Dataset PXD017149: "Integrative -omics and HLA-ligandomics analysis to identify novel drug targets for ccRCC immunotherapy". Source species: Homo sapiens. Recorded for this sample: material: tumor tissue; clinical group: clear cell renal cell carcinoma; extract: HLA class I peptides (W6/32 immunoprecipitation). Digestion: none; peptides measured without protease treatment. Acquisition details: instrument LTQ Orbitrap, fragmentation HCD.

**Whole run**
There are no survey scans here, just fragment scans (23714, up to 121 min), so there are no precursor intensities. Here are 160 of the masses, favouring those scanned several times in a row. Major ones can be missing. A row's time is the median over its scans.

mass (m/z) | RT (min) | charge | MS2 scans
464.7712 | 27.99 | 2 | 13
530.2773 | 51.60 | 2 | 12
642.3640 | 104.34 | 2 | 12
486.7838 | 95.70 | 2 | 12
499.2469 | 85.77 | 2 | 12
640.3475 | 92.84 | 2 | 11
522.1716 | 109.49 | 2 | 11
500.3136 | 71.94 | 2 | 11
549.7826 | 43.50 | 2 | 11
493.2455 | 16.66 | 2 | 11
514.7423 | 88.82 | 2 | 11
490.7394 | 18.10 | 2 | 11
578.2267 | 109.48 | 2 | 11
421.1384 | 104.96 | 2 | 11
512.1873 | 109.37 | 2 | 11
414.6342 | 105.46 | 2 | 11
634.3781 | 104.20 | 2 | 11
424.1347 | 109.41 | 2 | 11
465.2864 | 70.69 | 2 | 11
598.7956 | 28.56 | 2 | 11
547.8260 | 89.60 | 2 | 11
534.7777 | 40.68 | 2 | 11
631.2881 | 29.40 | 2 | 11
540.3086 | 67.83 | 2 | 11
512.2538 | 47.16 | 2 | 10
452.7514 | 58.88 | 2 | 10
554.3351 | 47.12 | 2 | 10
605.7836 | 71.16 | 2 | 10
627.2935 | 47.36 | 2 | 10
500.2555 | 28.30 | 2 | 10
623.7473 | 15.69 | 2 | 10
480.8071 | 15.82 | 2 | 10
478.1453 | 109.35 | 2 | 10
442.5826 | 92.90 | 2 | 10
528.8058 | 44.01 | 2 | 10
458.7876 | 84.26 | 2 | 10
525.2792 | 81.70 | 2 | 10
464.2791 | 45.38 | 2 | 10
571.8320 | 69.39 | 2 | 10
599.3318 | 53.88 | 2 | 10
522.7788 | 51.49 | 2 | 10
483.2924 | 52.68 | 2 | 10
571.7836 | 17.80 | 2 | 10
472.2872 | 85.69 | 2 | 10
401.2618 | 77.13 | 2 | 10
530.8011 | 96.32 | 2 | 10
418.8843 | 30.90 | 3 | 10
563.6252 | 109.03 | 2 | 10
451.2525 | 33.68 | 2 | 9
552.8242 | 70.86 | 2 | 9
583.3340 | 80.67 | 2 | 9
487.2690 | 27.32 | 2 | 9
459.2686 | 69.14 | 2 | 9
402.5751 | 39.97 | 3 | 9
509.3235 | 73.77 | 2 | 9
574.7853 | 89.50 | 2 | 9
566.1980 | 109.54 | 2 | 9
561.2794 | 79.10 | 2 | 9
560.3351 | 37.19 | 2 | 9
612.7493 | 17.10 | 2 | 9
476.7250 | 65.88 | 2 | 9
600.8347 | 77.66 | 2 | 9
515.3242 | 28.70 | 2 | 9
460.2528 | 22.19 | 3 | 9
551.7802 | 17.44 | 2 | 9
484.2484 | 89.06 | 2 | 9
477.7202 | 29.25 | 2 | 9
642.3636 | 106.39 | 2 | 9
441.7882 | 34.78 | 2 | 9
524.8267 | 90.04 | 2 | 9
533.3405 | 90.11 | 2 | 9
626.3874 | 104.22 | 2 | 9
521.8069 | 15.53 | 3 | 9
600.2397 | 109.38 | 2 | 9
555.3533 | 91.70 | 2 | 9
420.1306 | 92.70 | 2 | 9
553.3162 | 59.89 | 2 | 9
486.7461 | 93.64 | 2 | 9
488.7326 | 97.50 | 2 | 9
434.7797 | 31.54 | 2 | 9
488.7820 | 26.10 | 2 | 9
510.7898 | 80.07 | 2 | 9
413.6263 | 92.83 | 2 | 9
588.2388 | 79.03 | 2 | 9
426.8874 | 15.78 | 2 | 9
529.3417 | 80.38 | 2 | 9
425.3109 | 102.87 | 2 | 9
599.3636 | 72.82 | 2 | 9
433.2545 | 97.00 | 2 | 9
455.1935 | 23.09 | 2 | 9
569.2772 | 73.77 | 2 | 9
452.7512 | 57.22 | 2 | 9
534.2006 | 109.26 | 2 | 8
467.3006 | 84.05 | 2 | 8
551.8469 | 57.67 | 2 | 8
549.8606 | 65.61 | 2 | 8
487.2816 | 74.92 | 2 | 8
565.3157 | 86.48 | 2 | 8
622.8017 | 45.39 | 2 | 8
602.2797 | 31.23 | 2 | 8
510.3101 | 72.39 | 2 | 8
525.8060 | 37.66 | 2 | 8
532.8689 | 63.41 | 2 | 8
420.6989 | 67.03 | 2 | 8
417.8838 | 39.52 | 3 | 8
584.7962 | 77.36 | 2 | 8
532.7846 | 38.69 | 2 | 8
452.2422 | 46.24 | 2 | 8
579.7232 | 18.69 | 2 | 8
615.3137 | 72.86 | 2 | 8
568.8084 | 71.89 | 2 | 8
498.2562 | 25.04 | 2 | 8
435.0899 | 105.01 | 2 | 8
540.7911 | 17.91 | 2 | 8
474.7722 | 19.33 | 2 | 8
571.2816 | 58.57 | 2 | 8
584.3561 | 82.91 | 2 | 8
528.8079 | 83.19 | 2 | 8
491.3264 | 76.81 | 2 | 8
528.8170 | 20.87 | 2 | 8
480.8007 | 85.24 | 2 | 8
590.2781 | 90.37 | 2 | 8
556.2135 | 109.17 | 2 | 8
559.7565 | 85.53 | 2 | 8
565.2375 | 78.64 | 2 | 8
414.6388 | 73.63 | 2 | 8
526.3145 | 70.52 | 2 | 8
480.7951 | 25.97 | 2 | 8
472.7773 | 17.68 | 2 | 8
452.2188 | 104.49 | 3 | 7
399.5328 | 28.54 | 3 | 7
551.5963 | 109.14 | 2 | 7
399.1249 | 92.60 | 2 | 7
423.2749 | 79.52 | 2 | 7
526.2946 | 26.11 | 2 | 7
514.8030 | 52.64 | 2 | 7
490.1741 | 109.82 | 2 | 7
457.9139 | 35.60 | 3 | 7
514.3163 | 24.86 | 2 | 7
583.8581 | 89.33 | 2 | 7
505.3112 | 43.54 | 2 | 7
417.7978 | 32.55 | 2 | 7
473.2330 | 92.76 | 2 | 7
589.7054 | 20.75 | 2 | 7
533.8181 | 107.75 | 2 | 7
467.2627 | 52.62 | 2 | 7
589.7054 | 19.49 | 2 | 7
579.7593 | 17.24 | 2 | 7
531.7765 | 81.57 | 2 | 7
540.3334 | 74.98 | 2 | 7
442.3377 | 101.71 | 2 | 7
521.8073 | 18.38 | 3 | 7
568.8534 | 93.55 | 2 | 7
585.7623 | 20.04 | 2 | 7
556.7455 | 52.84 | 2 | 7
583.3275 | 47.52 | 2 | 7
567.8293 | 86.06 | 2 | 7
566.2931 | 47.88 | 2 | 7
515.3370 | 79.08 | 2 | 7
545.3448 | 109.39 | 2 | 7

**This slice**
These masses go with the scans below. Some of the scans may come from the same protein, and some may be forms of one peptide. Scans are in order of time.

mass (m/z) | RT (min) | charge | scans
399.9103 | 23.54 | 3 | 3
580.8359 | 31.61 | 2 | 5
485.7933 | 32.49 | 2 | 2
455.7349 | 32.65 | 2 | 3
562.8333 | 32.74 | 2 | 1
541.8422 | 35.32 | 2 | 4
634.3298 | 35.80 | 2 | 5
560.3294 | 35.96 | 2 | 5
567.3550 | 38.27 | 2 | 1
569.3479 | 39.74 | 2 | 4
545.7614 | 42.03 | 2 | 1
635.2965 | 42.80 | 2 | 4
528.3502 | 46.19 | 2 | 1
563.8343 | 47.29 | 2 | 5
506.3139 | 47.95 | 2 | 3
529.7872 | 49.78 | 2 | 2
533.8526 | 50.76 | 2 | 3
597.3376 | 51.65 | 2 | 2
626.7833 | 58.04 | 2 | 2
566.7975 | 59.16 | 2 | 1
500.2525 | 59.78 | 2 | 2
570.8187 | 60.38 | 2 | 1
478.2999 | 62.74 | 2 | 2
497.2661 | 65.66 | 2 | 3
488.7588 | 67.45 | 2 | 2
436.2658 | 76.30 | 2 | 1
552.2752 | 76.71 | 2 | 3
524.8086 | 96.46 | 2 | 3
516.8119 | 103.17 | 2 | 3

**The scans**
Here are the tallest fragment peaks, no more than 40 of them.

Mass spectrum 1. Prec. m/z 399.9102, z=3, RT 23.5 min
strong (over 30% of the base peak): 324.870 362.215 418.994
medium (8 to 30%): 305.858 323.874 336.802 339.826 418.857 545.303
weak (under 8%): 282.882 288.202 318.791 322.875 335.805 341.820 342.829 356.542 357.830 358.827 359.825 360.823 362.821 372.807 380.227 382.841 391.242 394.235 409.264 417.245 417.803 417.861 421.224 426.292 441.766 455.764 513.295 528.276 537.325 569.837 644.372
Identified fragments: y2 288.202, y3 417.245, y4 545.303, y5 644.372, b3 426.292, b6++ 391.242, b7++ 455.764, y4-NH3 528.276, b3-NH3 409.264, b4-NH3 537.325, precursor-NH3+++ 394.235
Putative peptide: RRLQVQERL
Confidence in the match: strong
Protein: GTP cyclohydrolase 1 (GCH1, P30793)

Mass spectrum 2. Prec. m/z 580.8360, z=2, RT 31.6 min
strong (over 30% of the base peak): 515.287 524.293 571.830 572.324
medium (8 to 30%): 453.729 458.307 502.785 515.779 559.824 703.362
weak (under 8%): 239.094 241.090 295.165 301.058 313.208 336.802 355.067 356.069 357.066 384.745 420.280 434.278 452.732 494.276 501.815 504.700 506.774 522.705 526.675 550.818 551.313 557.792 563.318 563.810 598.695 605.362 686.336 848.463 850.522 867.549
Identified fragments: y4 458.307, y7 848.463, y8++ 502.785, b2 313.208, b5 703.362, b8++ 515.287, y8-NH3++ 494.276, b5-NH3 686.336, b8-NH3++ 506.774, precursor-H2O++ 571.830, precursor-NH3++ 572.324
Putative peptide: RRFQDAVRL
Confidence in the match: very strong
Protein: ATP-dependent 6-phosphofructokinase, platelet type (PFKP, Q01813)

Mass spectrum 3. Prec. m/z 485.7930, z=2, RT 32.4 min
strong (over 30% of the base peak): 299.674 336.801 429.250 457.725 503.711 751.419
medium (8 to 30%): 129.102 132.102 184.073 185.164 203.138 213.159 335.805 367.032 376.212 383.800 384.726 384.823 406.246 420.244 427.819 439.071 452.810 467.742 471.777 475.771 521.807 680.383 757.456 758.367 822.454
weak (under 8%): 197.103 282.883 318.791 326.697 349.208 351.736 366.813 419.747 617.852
Identified fragments: y1 132.102, y2 203.138, y7 757.456, b5++ 299.674, b6++ 349.208, b7++ 384.726, b8++ 420.244, b2-NH3 197.103, b6-NH3 680.383, b7-NH3 751.419, b7-NH3++ 376.212, b8-NH3 822.454
Putative peptide: GRLRDVAAL
Confidence in the match: very strong
Protein: ER membrane protein complex subunit 10 (EMC10, Q5UCC4)

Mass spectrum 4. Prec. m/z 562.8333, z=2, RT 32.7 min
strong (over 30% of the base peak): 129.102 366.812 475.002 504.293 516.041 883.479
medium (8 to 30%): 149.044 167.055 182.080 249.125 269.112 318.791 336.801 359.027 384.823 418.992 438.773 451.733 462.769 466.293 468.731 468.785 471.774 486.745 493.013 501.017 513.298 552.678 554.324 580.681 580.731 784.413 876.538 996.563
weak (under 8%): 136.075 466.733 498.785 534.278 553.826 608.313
Identified fragments: y2 249.125, y6 784.413, y7 883.479, y8 996.563, y8++ 498.785, b7 876.538, b7++ 438.773, b8++ 504.293, precursor-H2O++ 553.826, precursor-NH3++ 554.324
Putative peptide: KLVERLHMV
Confidence in the match: very strong
Protein: SWI/SNF-related matrix-associated actin-dependent regulator of chromatin subfamily A member 5 (SMARCA5, O60264)

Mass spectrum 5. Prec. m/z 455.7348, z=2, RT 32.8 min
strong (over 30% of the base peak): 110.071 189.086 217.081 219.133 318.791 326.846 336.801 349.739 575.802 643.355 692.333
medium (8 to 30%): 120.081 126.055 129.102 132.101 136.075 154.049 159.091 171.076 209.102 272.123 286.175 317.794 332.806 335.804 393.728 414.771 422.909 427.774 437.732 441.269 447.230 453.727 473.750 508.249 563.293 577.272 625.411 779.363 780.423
Identified fragments: y1 132.101, y2 219.133, b2 209.102, b6 563.293, b7 692.333, b8 779.363, H immonium 110.071
Putative peptide: HAPLSGESL
Confidence in the match: moderate
Protein: Oxysterol-binding protein-related protein 11 (OSBPL11, Q9BXB4), if the peptide is right

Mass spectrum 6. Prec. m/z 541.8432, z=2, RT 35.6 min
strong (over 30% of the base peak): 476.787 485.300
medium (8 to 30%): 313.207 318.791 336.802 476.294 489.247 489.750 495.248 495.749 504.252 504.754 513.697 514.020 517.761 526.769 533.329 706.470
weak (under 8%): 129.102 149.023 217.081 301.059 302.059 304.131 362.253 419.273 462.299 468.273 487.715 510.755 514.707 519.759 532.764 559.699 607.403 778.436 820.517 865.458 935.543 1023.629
Identified fragments: b2 313.207, b6++ 362.253, b7++ 419.273, b8++ 476.294, b5-NH3 607.403, b6-NH3 706.470, b7-NH3 820.517, precursor-NH3++ 533.329
Putative peptide: RRVVLVNNI
Confidence in the match: very strong
Protein: SNARE-associated protein Snapin (SNAPIN, O95295)

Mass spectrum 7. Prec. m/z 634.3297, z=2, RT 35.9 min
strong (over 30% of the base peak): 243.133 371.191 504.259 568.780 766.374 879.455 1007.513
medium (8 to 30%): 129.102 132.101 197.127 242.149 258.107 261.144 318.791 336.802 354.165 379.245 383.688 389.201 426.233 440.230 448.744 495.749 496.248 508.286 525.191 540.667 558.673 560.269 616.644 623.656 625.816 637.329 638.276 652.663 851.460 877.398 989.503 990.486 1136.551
Identified fragments: y1 132.101, y2 261.144, y3 389.201, b3 379.245, b4 508.286, b5 637.329, b6 766.374, b6++ 383.688, b7 879.455, b7++ 440.230, b8 1007.513, b8++ 504.259, b9 1136.551, b9++ 568.780, y2-H2O 243.133, y3-H2O 371.191, b8-H2O 989.503, b8-NH3 990.486, b8-NH3++ 495.749, b9-NH3++ 560.269, a7 851.460, precursor-NH3++ 625.816, IQ internal 242.149, QE internal 258.107, HEEE internal 525.191
Putative peptide: KLHEEEIQEL
Confidence in the match: very strong
Protein: Vimentin (VIM, P08670)

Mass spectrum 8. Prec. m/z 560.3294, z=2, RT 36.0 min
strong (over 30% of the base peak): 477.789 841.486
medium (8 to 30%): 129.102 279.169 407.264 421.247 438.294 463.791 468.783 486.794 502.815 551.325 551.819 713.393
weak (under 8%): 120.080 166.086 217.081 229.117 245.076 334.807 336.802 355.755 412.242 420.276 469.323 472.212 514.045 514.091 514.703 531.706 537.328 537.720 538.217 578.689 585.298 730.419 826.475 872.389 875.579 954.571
Identified fragments: y1 166.086, y2 279.169, y3 407.264, y7 875.579, y7++ 438.294, y8++ 502.815, b2 245.076, b4 472.212, b5 585.298, b6 713.393, b7 841.486, b7++ 421.247, b8 954.571, b8++ 477.789, b7-H2O++ 412.242, b8-H2O++ 468.783, a2 217.081, precursor-H2O++ 551.325, precursor-NH3++ 551.819, ARIK internal 469.323, F immonium 120.080
Putative peptide: DEARIKKLF
Confidence in the match: very strong
Protein: S-methylmethionine--homocysteine S-methyltransferase BHMT2 (BHMT2, Q9H2M3)

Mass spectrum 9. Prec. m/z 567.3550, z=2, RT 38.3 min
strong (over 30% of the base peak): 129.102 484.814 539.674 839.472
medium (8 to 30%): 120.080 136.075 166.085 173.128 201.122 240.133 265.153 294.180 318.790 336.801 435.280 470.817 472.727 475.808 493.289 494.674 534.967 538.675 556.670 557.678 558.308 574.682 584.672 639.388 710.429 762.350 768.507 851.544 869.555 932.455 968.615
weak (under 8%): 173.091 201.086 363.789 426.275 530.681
Identified fragments: y1 166.085, y2 265.153, b6 768.507, b7 869.555, b7++ 435.280, b8 968.615, b8++ 484.814, b7-H2O 851.544, b7-H2O++ 426.275, b8-H2O++ 475.808, F immonium 120.080
Putative peptide: KRKELITVF
Confidence in the match: strong
Protein: Transient receptor potential cation channel subfamily M member 7 (TRPM7, Q96QT4)

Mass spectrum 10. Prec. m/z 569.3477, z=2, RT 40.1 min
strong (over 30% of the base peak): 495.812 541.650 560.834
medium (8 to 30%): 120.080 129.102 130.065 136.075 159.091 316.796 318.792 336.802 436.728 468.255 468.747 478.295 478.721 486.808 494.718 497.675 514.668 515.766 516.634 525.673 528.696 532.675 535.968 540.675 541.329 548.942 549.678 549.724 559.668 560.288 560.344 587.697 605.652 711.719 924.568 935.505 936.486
Identified fragments: no ion series assigned
Putative peptide: unidentified

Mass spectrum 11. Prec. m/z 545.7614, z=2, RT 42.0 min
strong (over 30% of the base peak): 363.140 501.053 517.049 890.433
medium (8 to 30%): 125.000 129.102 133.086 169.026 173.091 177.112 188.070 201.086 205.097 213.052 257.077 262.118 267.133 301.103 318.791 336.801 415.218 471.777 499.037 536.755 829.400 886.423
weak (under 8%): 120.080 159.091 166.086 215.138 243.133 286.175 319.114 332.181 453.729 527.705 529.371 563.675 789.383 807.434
Identified fragments: y1 205.097, y2 262.118, y6 789.383, y7 890.433, b2 201.086, b7 829.400, b8 886.423, a2 173.091, precursor-H2O++ 536.755, W immonium 159.091
Putative peptide: AETERLEGW
Confidence in the match: very strong
Protein: Disks large-associated protein 4 (DLGAP4, Q9Y2H0)

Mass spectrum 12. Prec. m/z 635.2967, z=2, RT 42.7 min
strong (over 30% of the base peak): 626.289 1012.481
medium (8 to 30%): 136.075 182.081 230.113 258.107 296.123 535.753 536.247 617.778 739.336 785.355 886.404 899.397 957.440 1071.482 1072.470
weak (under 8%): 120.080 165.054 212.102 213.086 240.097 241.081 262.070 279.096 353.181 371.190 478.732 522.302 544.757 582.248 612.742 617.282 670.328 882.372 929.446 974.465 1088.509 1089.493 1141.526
Identified fragments: y1 182.081, y2 296.123, y5 670.328, y6 785.355, y7 899.397, y8 1012.481, y9 1141.526, b2 258.107, b3 371.190, b8 974.465, b9 1088.509, b9++ 544.757, y2-NH3 279.096, y7-NH3 882.372, b2-H2O 240.097, b2-NH3 241.081, b3-H2O 353.181, b5-H2O 582.248, b6-NH3 739.336, b7-NH3 886.404, b8-NH3 957.440, b8-H2O++ 478.732, b9-NH3 1071.482, b9-H2O++ 535.753, b9-NH3++ 536.247, a2 230.113, precursor-H2O++ 626.289, F immonium 120.080, Y immonium 136.075
Putative peptide: QELNDRFANY
Confidence in the match: very strong
Protein: Vimentin (VIM, P08670) (or a close relative)

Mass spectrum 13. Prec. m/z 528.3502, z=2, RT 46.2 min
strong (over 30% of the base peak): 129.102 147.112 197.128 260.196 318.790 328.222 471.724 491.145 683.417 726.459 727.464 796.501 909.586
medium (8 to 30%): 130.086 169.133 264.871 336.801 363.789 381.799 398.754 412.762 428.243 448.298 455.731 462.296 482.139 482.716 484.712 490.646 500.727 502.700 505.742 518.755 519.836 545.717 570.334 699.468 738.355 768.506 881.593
Identified fragments: y1 147.112, y2 260.196, b5 570.334, b6 683.417, b7 796.501, b7++ 398.754, b8 909.586, y1-H2O 129.102, y1-NH3 130.086, a7 768.506, a8 881.593, precursor-NH3++ 519.836
Putative peptide: NRSIVLLLK
Confidence in the match: moderate
Close rivals: KRADVLLLK - very weak
The fragments do not clearly separate these candidates.

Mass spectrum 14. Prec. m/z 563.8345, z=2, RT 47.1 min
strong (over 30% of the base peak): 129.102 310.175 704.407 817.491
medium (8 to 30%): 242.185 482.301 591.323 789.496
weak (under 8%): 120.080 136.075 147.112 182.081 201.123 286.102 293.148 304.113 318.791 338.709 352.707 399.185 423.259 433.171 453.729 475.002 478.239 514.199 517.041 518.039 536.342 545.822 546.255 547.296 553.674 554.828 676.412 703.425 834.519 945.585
Identified fragments: y1 182.081, y2 310.175, y3 423.259, y4 536.342, b4 478.239, b5 591.323, b6 704.407, b6++ 352.707, b7 817.491, b8 945.585, y2-NH3 293.148, a6 676.412, a7 789.496, precursor-H2O++ 554.828, IK internal 242.185, Y immonium 136.075
Putative peptide: GRYTILIKY
Confidence in the match: strong
Protein: Filamin-A (FLNA, P21333)

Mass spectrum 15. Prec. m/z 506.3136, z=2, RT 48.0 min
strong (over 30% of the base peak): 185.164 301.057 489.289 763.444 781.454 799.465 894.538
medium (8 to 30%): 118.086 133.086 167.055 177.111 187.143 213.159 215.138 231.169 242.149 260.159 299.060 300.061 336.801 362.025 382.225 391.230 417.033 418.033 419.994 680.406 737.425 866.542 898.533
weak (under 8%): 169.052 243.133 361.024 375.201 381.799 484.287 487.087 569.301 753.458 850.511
Identified fragments: y1 118.086, y2 231.169, y7 799.465, y8 898.533, b2 213.159, b4 484.287, b6 680.406, b7 781.454, b7++ 391.230, b8 894.538, b7-H2O 763.444, b7-H2O++ 382.225, a2 185.164, a7 753.458, a8 866.542, TL-CO internal 187.143, TL internal 215.138
Putative peptide: IVDRPVTLV
Confidence in the match: very strong
Protein: NADH dehydrogenase [ubiquinone] 1 beta subcomplex subunit 10 (NDUFB10, O96000)

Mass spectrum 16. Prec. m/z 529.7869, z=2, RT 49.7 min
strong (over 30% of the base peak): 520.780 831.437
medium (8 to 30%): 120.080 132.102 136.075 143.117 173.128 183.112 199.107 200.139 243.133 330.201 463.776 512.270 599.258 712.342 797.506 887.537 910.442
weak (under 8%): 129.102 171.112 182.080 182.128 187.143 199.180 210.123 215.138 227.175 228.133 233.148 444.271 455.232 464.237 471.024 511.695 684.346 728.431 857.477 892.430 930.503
Identified fragments: y1 132.102, y2 233.148, y3 330.201, y6 728.431, y7 831.437, y8 930.503, b2 228.133, b8++ 464.237, y2-H2O 215.138, b2-H2O 210.123, b5-NH3 599.258, b6-NH3 712.342, b8-NH3 910.442, b8-H2O++ 455.232, a2 200.139, precursor-H2O++ 520.780, PT-CO internal 171.112, PT internal 199.107
Putative peptide: QVCERIPTI
Confidence in the match: very strong
Protein: Vinculin (VCL, P18206)

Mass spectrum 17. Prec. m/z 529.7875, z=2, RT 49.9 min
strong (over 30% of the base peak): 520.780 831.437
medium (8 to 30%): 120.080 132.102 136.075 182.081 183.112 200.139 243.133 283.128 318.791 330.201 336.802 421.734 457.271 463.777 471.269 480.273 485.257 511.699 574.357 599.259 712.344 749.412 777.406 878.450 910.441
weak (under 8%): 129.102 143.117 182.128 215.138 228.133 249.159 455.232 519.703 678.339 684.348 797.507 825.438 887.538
Same precursor as scan 16 and at about the same time. Shared peaks include scan 16's b2, y1, y3 and y7.
Identified fragments: y1 132.102, y3 330.201, y7 831.437, b2 228.133, y2-H2O 215.138, b5-NH3 599.259, b6-NH3 712.344, b8-NH3 910.441, b8-H2O++ 455.232, a2 200.139, precursor-H2O++ 520.780
Putative peptide: QVCERIPTI
Confidence in the match: strong
Protein: Vinculin (VCL, P18206)

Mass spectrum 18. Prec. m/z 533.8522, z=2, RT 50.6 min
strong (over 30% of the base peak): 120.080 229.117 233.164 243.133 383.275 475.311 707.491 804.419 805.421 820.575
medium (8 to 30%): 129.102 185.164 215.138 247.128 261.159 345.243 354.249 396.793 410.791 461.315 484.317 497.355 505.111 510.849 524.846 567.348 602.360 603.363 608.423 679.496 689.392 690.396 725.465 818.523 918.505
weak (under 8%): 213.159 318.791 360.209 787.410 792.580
Identified fragments: y2 247.128, y3 360.209, b3 383.275, b5 608.423, b6 707.491, b6++ 354.249, b7 820.575, b7++ 410.791, b8++ 475.311, y2-H2O 229.117, b6-H2O++ 345.243, a6 679.496, a7 792.580, precursor-H2O++ 524.846, PKVLE internal 567.348
Putative peptide: RILPKVLEV
Confidence in the match: very strong
Protein: Cytosolic 10-formyltetrahydrofolate dehydrogenase (ALDH1L1, O75891)

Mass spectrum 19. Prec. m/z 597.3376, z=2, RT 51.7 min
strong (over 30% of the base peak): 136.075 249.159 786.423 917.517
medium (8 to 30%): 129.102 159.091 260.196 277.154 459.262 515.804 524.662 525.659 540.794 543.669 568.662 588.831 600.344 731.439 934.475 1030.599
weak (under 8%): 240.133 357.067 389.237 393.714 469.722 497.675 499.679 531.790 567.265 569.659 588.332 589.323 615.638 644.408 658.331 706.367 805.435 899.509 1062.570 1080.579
Identified fragments: y2 260.196, y3 389.237, y5 644.408, y6 731.439, y7 917.517, y7++ 459.262, y8 1030.599, y8++ 515.804, b2 277.154, b5 706.367, b6 805.435, b7 934.475, b8 1062.570, b8++ 531.790, y7-H2O 899.509, a2 249.159, precursor-H2O++ 588.332, Y immonium 136.075, W immonium 159.091, precursor-H2O++ 13C 588.831
Putative peptide: YLWSRVEKL
Confidence in the match: very strong
Protein: Leucine-rich repeat serine/threonine-protein kinase 2 (LRRK2, Q5S007)

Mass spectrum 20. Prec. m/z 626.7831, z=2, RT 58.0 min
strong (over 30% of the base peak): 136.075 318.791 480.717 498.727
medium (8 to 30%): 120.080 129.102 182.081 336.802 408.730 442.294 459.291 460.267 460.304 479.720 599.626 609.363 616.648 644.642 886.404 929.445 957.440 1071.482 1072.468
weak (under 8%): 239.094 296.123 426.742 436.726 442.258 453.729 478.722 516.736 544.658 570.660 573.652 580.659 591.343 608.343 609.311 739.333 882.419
Relative to scan 12, the neutral mass is about 17.03 Da lighter. Shared peaks include scan 12's y1 and y2. Moved by the same mass: that scan's b8 to 957.440, b9 to 1071.482.
Identified fragments: y1 182.081, y2 296.123, b6 739.333, b7 886.404, b8 957.440, b9 1071.482, a8 929.445, F immonium 120.080, Y immonium 136.075
Putative peptide: (-17.03)-QELNDRFANY
Confidence in the match: strong
Protein: Vimentin (VIM, P08670) (or a close relative)

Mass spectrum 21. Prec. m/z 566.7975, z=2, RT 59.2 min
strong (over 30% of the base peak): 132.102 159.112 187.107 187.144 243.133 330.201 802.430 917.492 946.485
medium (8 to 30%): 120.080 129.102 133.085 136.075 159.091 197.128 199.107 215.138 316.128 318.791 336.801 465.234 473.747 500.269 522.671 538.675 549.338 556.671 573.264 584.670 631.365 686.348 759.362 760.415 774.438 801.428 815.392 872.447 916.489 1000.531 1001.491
Identified fragments: y1 132.102, y5 631.365, y7 946.485, y7++ 473.747, b2 187.107, b6 759.362, b7 872.447, b8 1001.491, y2-H2O 243.133, y7-NH3++ 465.234, a2 159.112, EKEI internal 500.269, WEKE internal 573.264, W immonium 159.091
Putative peptide: SVWEKEIEI
Confidence in the match: very strong
Protein: A-kinase anchor protein 9 (AKAP9, Q99996)

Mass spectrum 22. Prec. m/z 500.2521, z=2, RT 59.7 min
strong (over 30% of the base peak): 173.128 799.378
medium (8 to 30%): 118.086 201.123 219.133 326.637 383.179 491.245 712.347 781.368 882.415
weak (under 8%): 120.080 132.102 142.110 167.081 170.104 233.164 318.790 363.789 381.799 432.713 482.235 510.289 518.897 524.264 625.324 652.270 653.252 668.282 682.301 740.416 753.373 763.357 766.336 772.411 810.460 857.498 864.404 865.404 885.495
Identified fragments: y1 118.086, y2 219.133, y6 712.347, y7 799.378, b2 201.123, b7 781.368, b8 882.415, b7-H2O 763.357, b8-H2O 864.404, a2 173.128, a7 753.373, precursor-H2O++ 491.245
Putative peptide: SLSQTTYTV
Confidence in the match: strong
Protein: Retrotransposon Gag-like protein 9 (RTL9, Q8NET4)

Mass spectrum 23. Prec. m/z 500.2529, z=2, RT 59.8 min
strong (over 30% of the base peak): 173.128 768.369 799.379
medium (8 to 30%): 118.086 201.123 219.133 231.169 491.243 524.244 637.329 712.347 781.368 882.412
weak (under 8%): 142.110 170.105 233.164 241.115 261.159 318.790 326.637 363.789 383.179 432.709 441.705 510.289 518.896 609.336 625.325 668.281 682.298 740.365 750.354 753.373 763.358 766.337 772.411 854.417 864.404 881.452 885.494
The same precursor as scan 22 and at about the same time. Recurring here: scan 22's b2, b7, b8, y1, y2, y6 and y7.
Identified fragments: y1 118.086, y2 219.133, y6 712.347, y7 799.379, b2 201.123, b7 781.368, b8 882.412, b7-H2O 763.358, b8-H2O 864.404, a2 173.128, a7 753.373, a8 854.417, precursor-H2O++ 491.243
Putative peptide: SLSQTTYTV
Confidence in the match: very strong
Protein: Retrotransposon Gag-like protein 9 (RTL9, Q8NET4)

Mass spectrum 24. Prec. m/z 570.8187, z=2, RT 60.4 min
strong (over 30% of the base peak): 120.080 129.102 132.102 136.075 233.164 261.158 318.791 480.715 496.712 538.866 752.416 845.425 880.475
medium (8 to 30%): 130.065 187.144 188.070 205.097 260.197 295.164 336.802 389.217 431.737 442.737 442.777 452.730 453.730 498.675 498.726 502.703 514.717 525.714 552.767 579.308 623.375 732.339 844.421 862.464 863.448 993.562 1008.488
Identified fragments: y1 132.102, y2 260.197, y5 623.375, y6 752.416, y7 880.475, y8 993.562, b2 261.158, b3 389.217, y7-H2O 862.464, y7-NH3 863.448, y7-H2O++ 431.737, a2 233.164, F immonium 120.080, Y immonium 136.075
Putative peptide: FLQEYTVKL
Confidence in the match: very strong
Protein: Glutathione S-transferase A4 (GSTA4, O15217)

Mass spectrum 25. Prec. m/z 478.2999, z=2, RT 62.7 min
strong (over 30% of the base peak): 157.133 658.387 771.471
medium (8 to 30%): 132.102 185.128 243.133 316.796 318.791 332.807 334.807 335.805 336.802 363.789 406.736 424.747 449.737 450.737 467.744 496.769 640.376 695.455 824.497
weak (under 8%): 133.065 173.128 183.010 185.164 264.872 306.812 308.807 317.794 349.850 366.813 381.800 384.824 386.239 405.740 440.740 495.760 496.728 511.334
Identified fragments: y1 132.102, y6 658.387, y7 771.471, y7++ 386.239, b2 185.128, b5 511.334, b7 695.455, b8 824.497, y2-H2O 243.133, y6-H2O 640.376, a2 157.133
Putative peptide: ALLGRLAEL
Confidence in the match: very strong
Protein: Lysine-specific demethylase 5C (KDM5C, P41229)

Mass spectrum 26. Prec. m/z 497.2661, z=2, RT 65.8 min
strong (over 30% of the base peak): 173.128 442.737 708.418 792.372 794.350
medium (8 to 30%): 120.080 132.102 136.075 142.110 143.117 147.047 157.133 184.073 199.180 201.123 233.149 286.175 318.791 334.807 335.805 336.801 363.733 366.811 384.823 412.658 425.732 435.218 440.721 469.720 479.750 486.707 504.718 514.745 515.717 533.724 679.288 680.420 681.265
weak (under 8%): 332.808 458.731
Identified fragments: y1 132.102, y2 233.149, a2 157.133, Y immonium 136.075
Putative peptide: ALDAGAVYTL
Confidence in the match: weak
Close rivals: IATYGPGTTI - very weak
The fragments do not clearly separate these candidates.
Protein: Cytosolic 10-formyltetrahydrofolate dehydrogenase (ALDH1L1, O75891), if the peptide is right

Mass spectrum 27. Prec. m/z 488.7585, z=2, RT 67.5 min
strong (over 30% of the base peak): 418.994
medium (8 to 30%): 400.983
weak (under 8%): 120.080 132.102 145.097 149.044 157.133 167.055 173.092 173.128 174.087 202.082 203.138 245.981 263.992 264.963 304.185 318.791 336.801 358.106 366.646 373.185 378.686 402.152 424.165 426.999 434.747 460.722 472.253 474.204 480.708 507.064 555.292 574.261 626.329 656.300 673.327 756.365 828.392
Identified fragments: y1 132.102, y2 203.138, y3 304.185, b2 202.082, b5 574.261, b6 673.327, b6-NH3 656.300, b7-H2O 756.365, b8-NH3 828.392, a2 174.087, F immonium 120.080
Putative peptide: NSPFQVTAL
Confidence in the match: strong
Protein: Filamin-A (FLNA, P21333)

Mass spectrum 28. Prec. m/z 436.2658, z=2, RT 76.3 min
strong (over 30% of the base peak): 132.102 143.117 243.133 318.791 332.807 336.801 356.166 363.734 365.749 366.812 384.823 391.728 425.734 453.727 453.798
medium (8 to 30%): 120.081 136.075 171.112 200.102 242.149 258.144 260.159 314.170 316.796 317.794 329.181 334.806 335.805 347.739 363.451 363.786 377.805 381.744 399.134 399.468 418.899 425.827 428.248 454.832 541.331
Identified fragments: y1 132.102, y2 260.159, b2 171.112, b5 428.248, b6 541.331, y2-H2O 242.149, y2-NH3 243.133, y3-NH3 314.170, a2 143.117
Putative peptide: GLISGLAQL
Confidence in the match: moderate
Close rivals: GLASVALQL - very weak; GSLLGIAAGL - very weak
The fragments do not clearly separate these candidates.
Protein: Ferroportin (SLC40A1, Q9NP59), if the peptide is right

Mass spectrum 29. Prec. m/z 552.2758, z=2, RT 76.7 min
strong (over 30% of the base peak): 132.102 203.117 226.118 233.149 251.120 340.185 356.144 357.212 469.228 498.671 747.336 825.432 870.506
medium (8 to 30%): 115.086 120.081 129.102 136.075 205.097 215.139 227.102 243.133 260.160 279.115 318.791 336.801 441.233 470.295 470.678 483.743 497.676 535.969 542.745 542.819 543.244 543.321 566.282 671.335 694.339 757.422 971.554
Identified fragments: y1 132.102, y2 260.160, y3 357.212, y4 470.295, y7 825.432, b2 279.115, b6 747.336, y2-NH3 243.133, y3-NH3 340.185, a2 251.120, PEE internal 356.144, PEEL internal 469.228, PEELP internal 566.282, PEELPQ internal 694.339, F immonium 120.081
Putative peptide: FMPEELPQL
Confidence in the match: very strong
Protein: Threonine synthase-like 2 (THNSL2, Q86YJ6)

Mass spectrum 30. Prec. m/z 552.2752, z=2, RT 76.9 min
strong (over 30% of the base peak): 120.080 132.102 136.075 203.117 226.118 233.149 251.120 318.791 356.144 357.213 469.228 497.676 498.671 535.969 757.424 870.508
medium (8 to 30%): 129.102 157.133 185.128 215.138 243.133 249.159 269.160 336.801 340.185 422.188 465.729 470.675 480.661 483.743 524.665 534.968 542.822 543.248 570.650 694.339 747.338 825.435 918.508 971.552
Same precursor as scan 29 and at about the same time. Shared peaks include scan 29's b6, y1, y3 and y7.
Identified fragments: y1 132.102, y3 357.213, y7 825.435, b6 747.338, y2-NH3 243.133, y3-NH3 340.185, a2 251.120, PEE internal 356.144, PEEL internal 469.228, PEELPQ internal 694.339, F immonium 120.080
Putative peptide: FMPEELPQL
Confidence in the match: strong
Protein: Threonine synthase-like 2 (THNSL2, Q86YJ6)

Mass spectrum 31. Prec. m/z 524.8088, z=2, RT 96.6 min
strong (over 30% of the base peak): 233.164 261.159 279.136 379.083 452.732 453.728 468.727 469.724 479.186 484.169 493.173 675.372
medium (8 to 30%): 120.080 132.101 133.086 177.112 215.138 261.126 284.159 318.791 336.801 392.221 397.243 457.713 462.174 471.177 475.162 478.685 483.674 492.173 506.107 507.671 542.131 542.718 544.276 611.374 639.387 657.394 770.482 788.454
Identified fragments: y1 132.101, y2 279.136, y3 392.221, y6 675.372, y7 788.454, b2 261.159, b6 657.394, b7 770.482, y2-CH4SO 215.138, y2-H2O 261.126, y6-CH4SO 611.374, b6-H2O 639.387, a2 233.164, PSV internal 284.159, LPSV internal 397.243, PSVIM(+15.99) internal 544.276, F immonium 120.080
Putative peptide: FLLPSVIM(+15.99)I
Confidence in the match: very strong
Protein: C3a anaphylatoxin chemotactic receptor (C3AR1, Q16581)

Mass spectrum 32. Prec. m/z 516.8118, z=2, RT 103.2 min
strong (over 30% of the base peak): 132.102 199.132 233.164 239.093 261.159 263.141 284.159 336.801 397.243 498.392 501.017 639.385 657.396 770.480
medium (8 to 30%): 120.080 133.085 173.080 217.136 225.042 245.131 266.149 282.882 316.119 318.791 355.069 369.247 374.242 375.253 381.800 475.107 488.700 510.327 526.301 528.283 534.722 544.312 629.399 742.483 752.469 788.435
Against scan 31, the neutral mass is about 15.99 Da lighter. The peaks in common include scan 31's b2, b6, b7 and y1. Shifted by that mass: that scan's y2 to 263.141.
Identified fragments: y1 132.102, y2 263.141, b2 261.159, b3 374.242, b6 657.396, b7 770.480, y2-H2O 245.131, y5-H2O 544.312, b6-H2O 639.385, b7-H2O 752.469, a2 233.164, a6 629.399, a7 742.483, PSV-H2O internal 266.149, PSV internal 284.159, LPSV internal 397.243, PSVIM internal 528.283, F immonium 120.080
Putative peptide: FLLPSVIMI
Confidence in the match: very strong
Protein: C3a anaphylatoxin chemotactic receptor (C3AR1, Q16581)

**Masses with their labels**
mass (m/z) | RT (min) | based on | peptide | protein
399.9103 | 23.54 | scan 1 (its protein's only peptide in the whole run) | RRLQVQERL | GCH1 (rests on one peptide)
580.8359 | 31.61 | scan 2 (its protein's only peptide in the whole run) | RRFQDAVRL | PFKP (rests on one peptide)
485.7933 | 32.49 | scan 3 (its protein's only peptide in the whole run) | GRLRDVAAL | EMC10 (rests on one peptide)
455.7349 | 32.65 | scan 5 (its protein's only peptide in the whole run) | HAPLSGESL (uncertain) | OSBPL11, if the peptide is right (rests on one peptide)
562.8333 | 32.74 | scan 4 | KLVERLHMV | SMARCA5
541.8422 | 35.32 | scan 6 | RRVVLVNNI | SNAPIN
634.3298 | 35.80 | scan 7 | KLHEEEIQEL | VIM
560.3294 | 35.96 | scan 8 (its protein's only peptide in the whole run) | DEARIKKLF | BHMT2 (rests on one peptide)
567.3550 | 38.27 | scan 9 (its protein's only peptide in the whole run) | KRKELITVF | TRPM7 (rests on one peptide)
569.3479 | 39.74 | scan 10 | unknown | -
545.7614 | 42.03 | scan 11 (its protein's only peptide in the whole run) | AETERLEGW | DLGAP4 (rests on one peptide)
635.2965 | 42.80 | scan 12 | QELNDRFANY | VIM (or a close relative)
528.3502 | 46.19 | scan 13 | NRSIVLLLK (uncertain) | -
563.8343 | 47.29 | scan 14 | GRYTILIKY | FLNA
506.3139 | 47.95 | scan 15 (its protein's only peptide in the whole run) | IVDRPVTLV | NDUFB10 (rests on one peptide)
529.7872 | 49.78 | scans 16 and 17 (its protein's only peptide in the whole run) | QVCERIPTI | VCL (rests on one peptide)
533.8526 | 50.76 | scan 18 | RILPKVLEV | ALDH1L1
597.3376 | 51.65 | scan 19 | YLWSRVEKL | LRRK2
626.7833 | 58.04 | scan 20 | (-17.03)-QELNDRFANY | VIM (or a close relative)
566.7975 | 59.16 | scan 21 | SVWEKEIEI | AKAP9
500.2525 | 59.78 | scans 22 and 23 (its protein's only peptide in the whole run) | SLSQTTYTV | RTL9 (rests on one peptide)
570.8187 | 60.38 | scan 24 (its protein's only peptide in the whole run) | FLQEYTVKL | GSTA4 (rests on one peptide)
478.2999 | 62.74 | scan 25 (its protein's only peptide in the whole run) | ALLGRLAEL | KDM5C (rests on one peptide)
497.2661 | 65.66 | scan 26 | ALDAGAVYTL (uncertain) | ALDH1L1, if the peptide is right
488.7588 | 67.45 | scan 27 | NSPFQVTAL | FLNA
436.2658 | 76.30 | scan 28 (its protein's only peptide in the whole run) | GLISGLAQL (uncertain) | SLC40A1, if the peptide is right (rests on one peptide)
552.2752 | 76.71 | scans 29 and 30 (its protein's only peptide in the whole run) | FMPEELPQL | THNSL2 (rests on one peptide)
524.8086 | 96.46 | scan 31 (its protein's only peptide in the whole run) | FLLPSVIM(+15.99)I | C3AR1 (rests on one peptide)
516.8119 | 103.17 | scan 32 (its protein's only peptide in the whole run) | FLLPSVIMI | C3AR1 (rests on one peptide)

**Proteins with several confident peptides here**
- Scans 7, 12 and 20: 2 peptides of Vimentin (VIM, P08670). These scans cover residues 108-117 and 236-245 of its 466 residues. 1 of the peptides could also come from a close relative.
- Scans 14 and 27: 2 peptides of Filamin-A (FLNA, P21333). These scans cover residues 1614-1622 and 1733-1741 of its 2647 residues.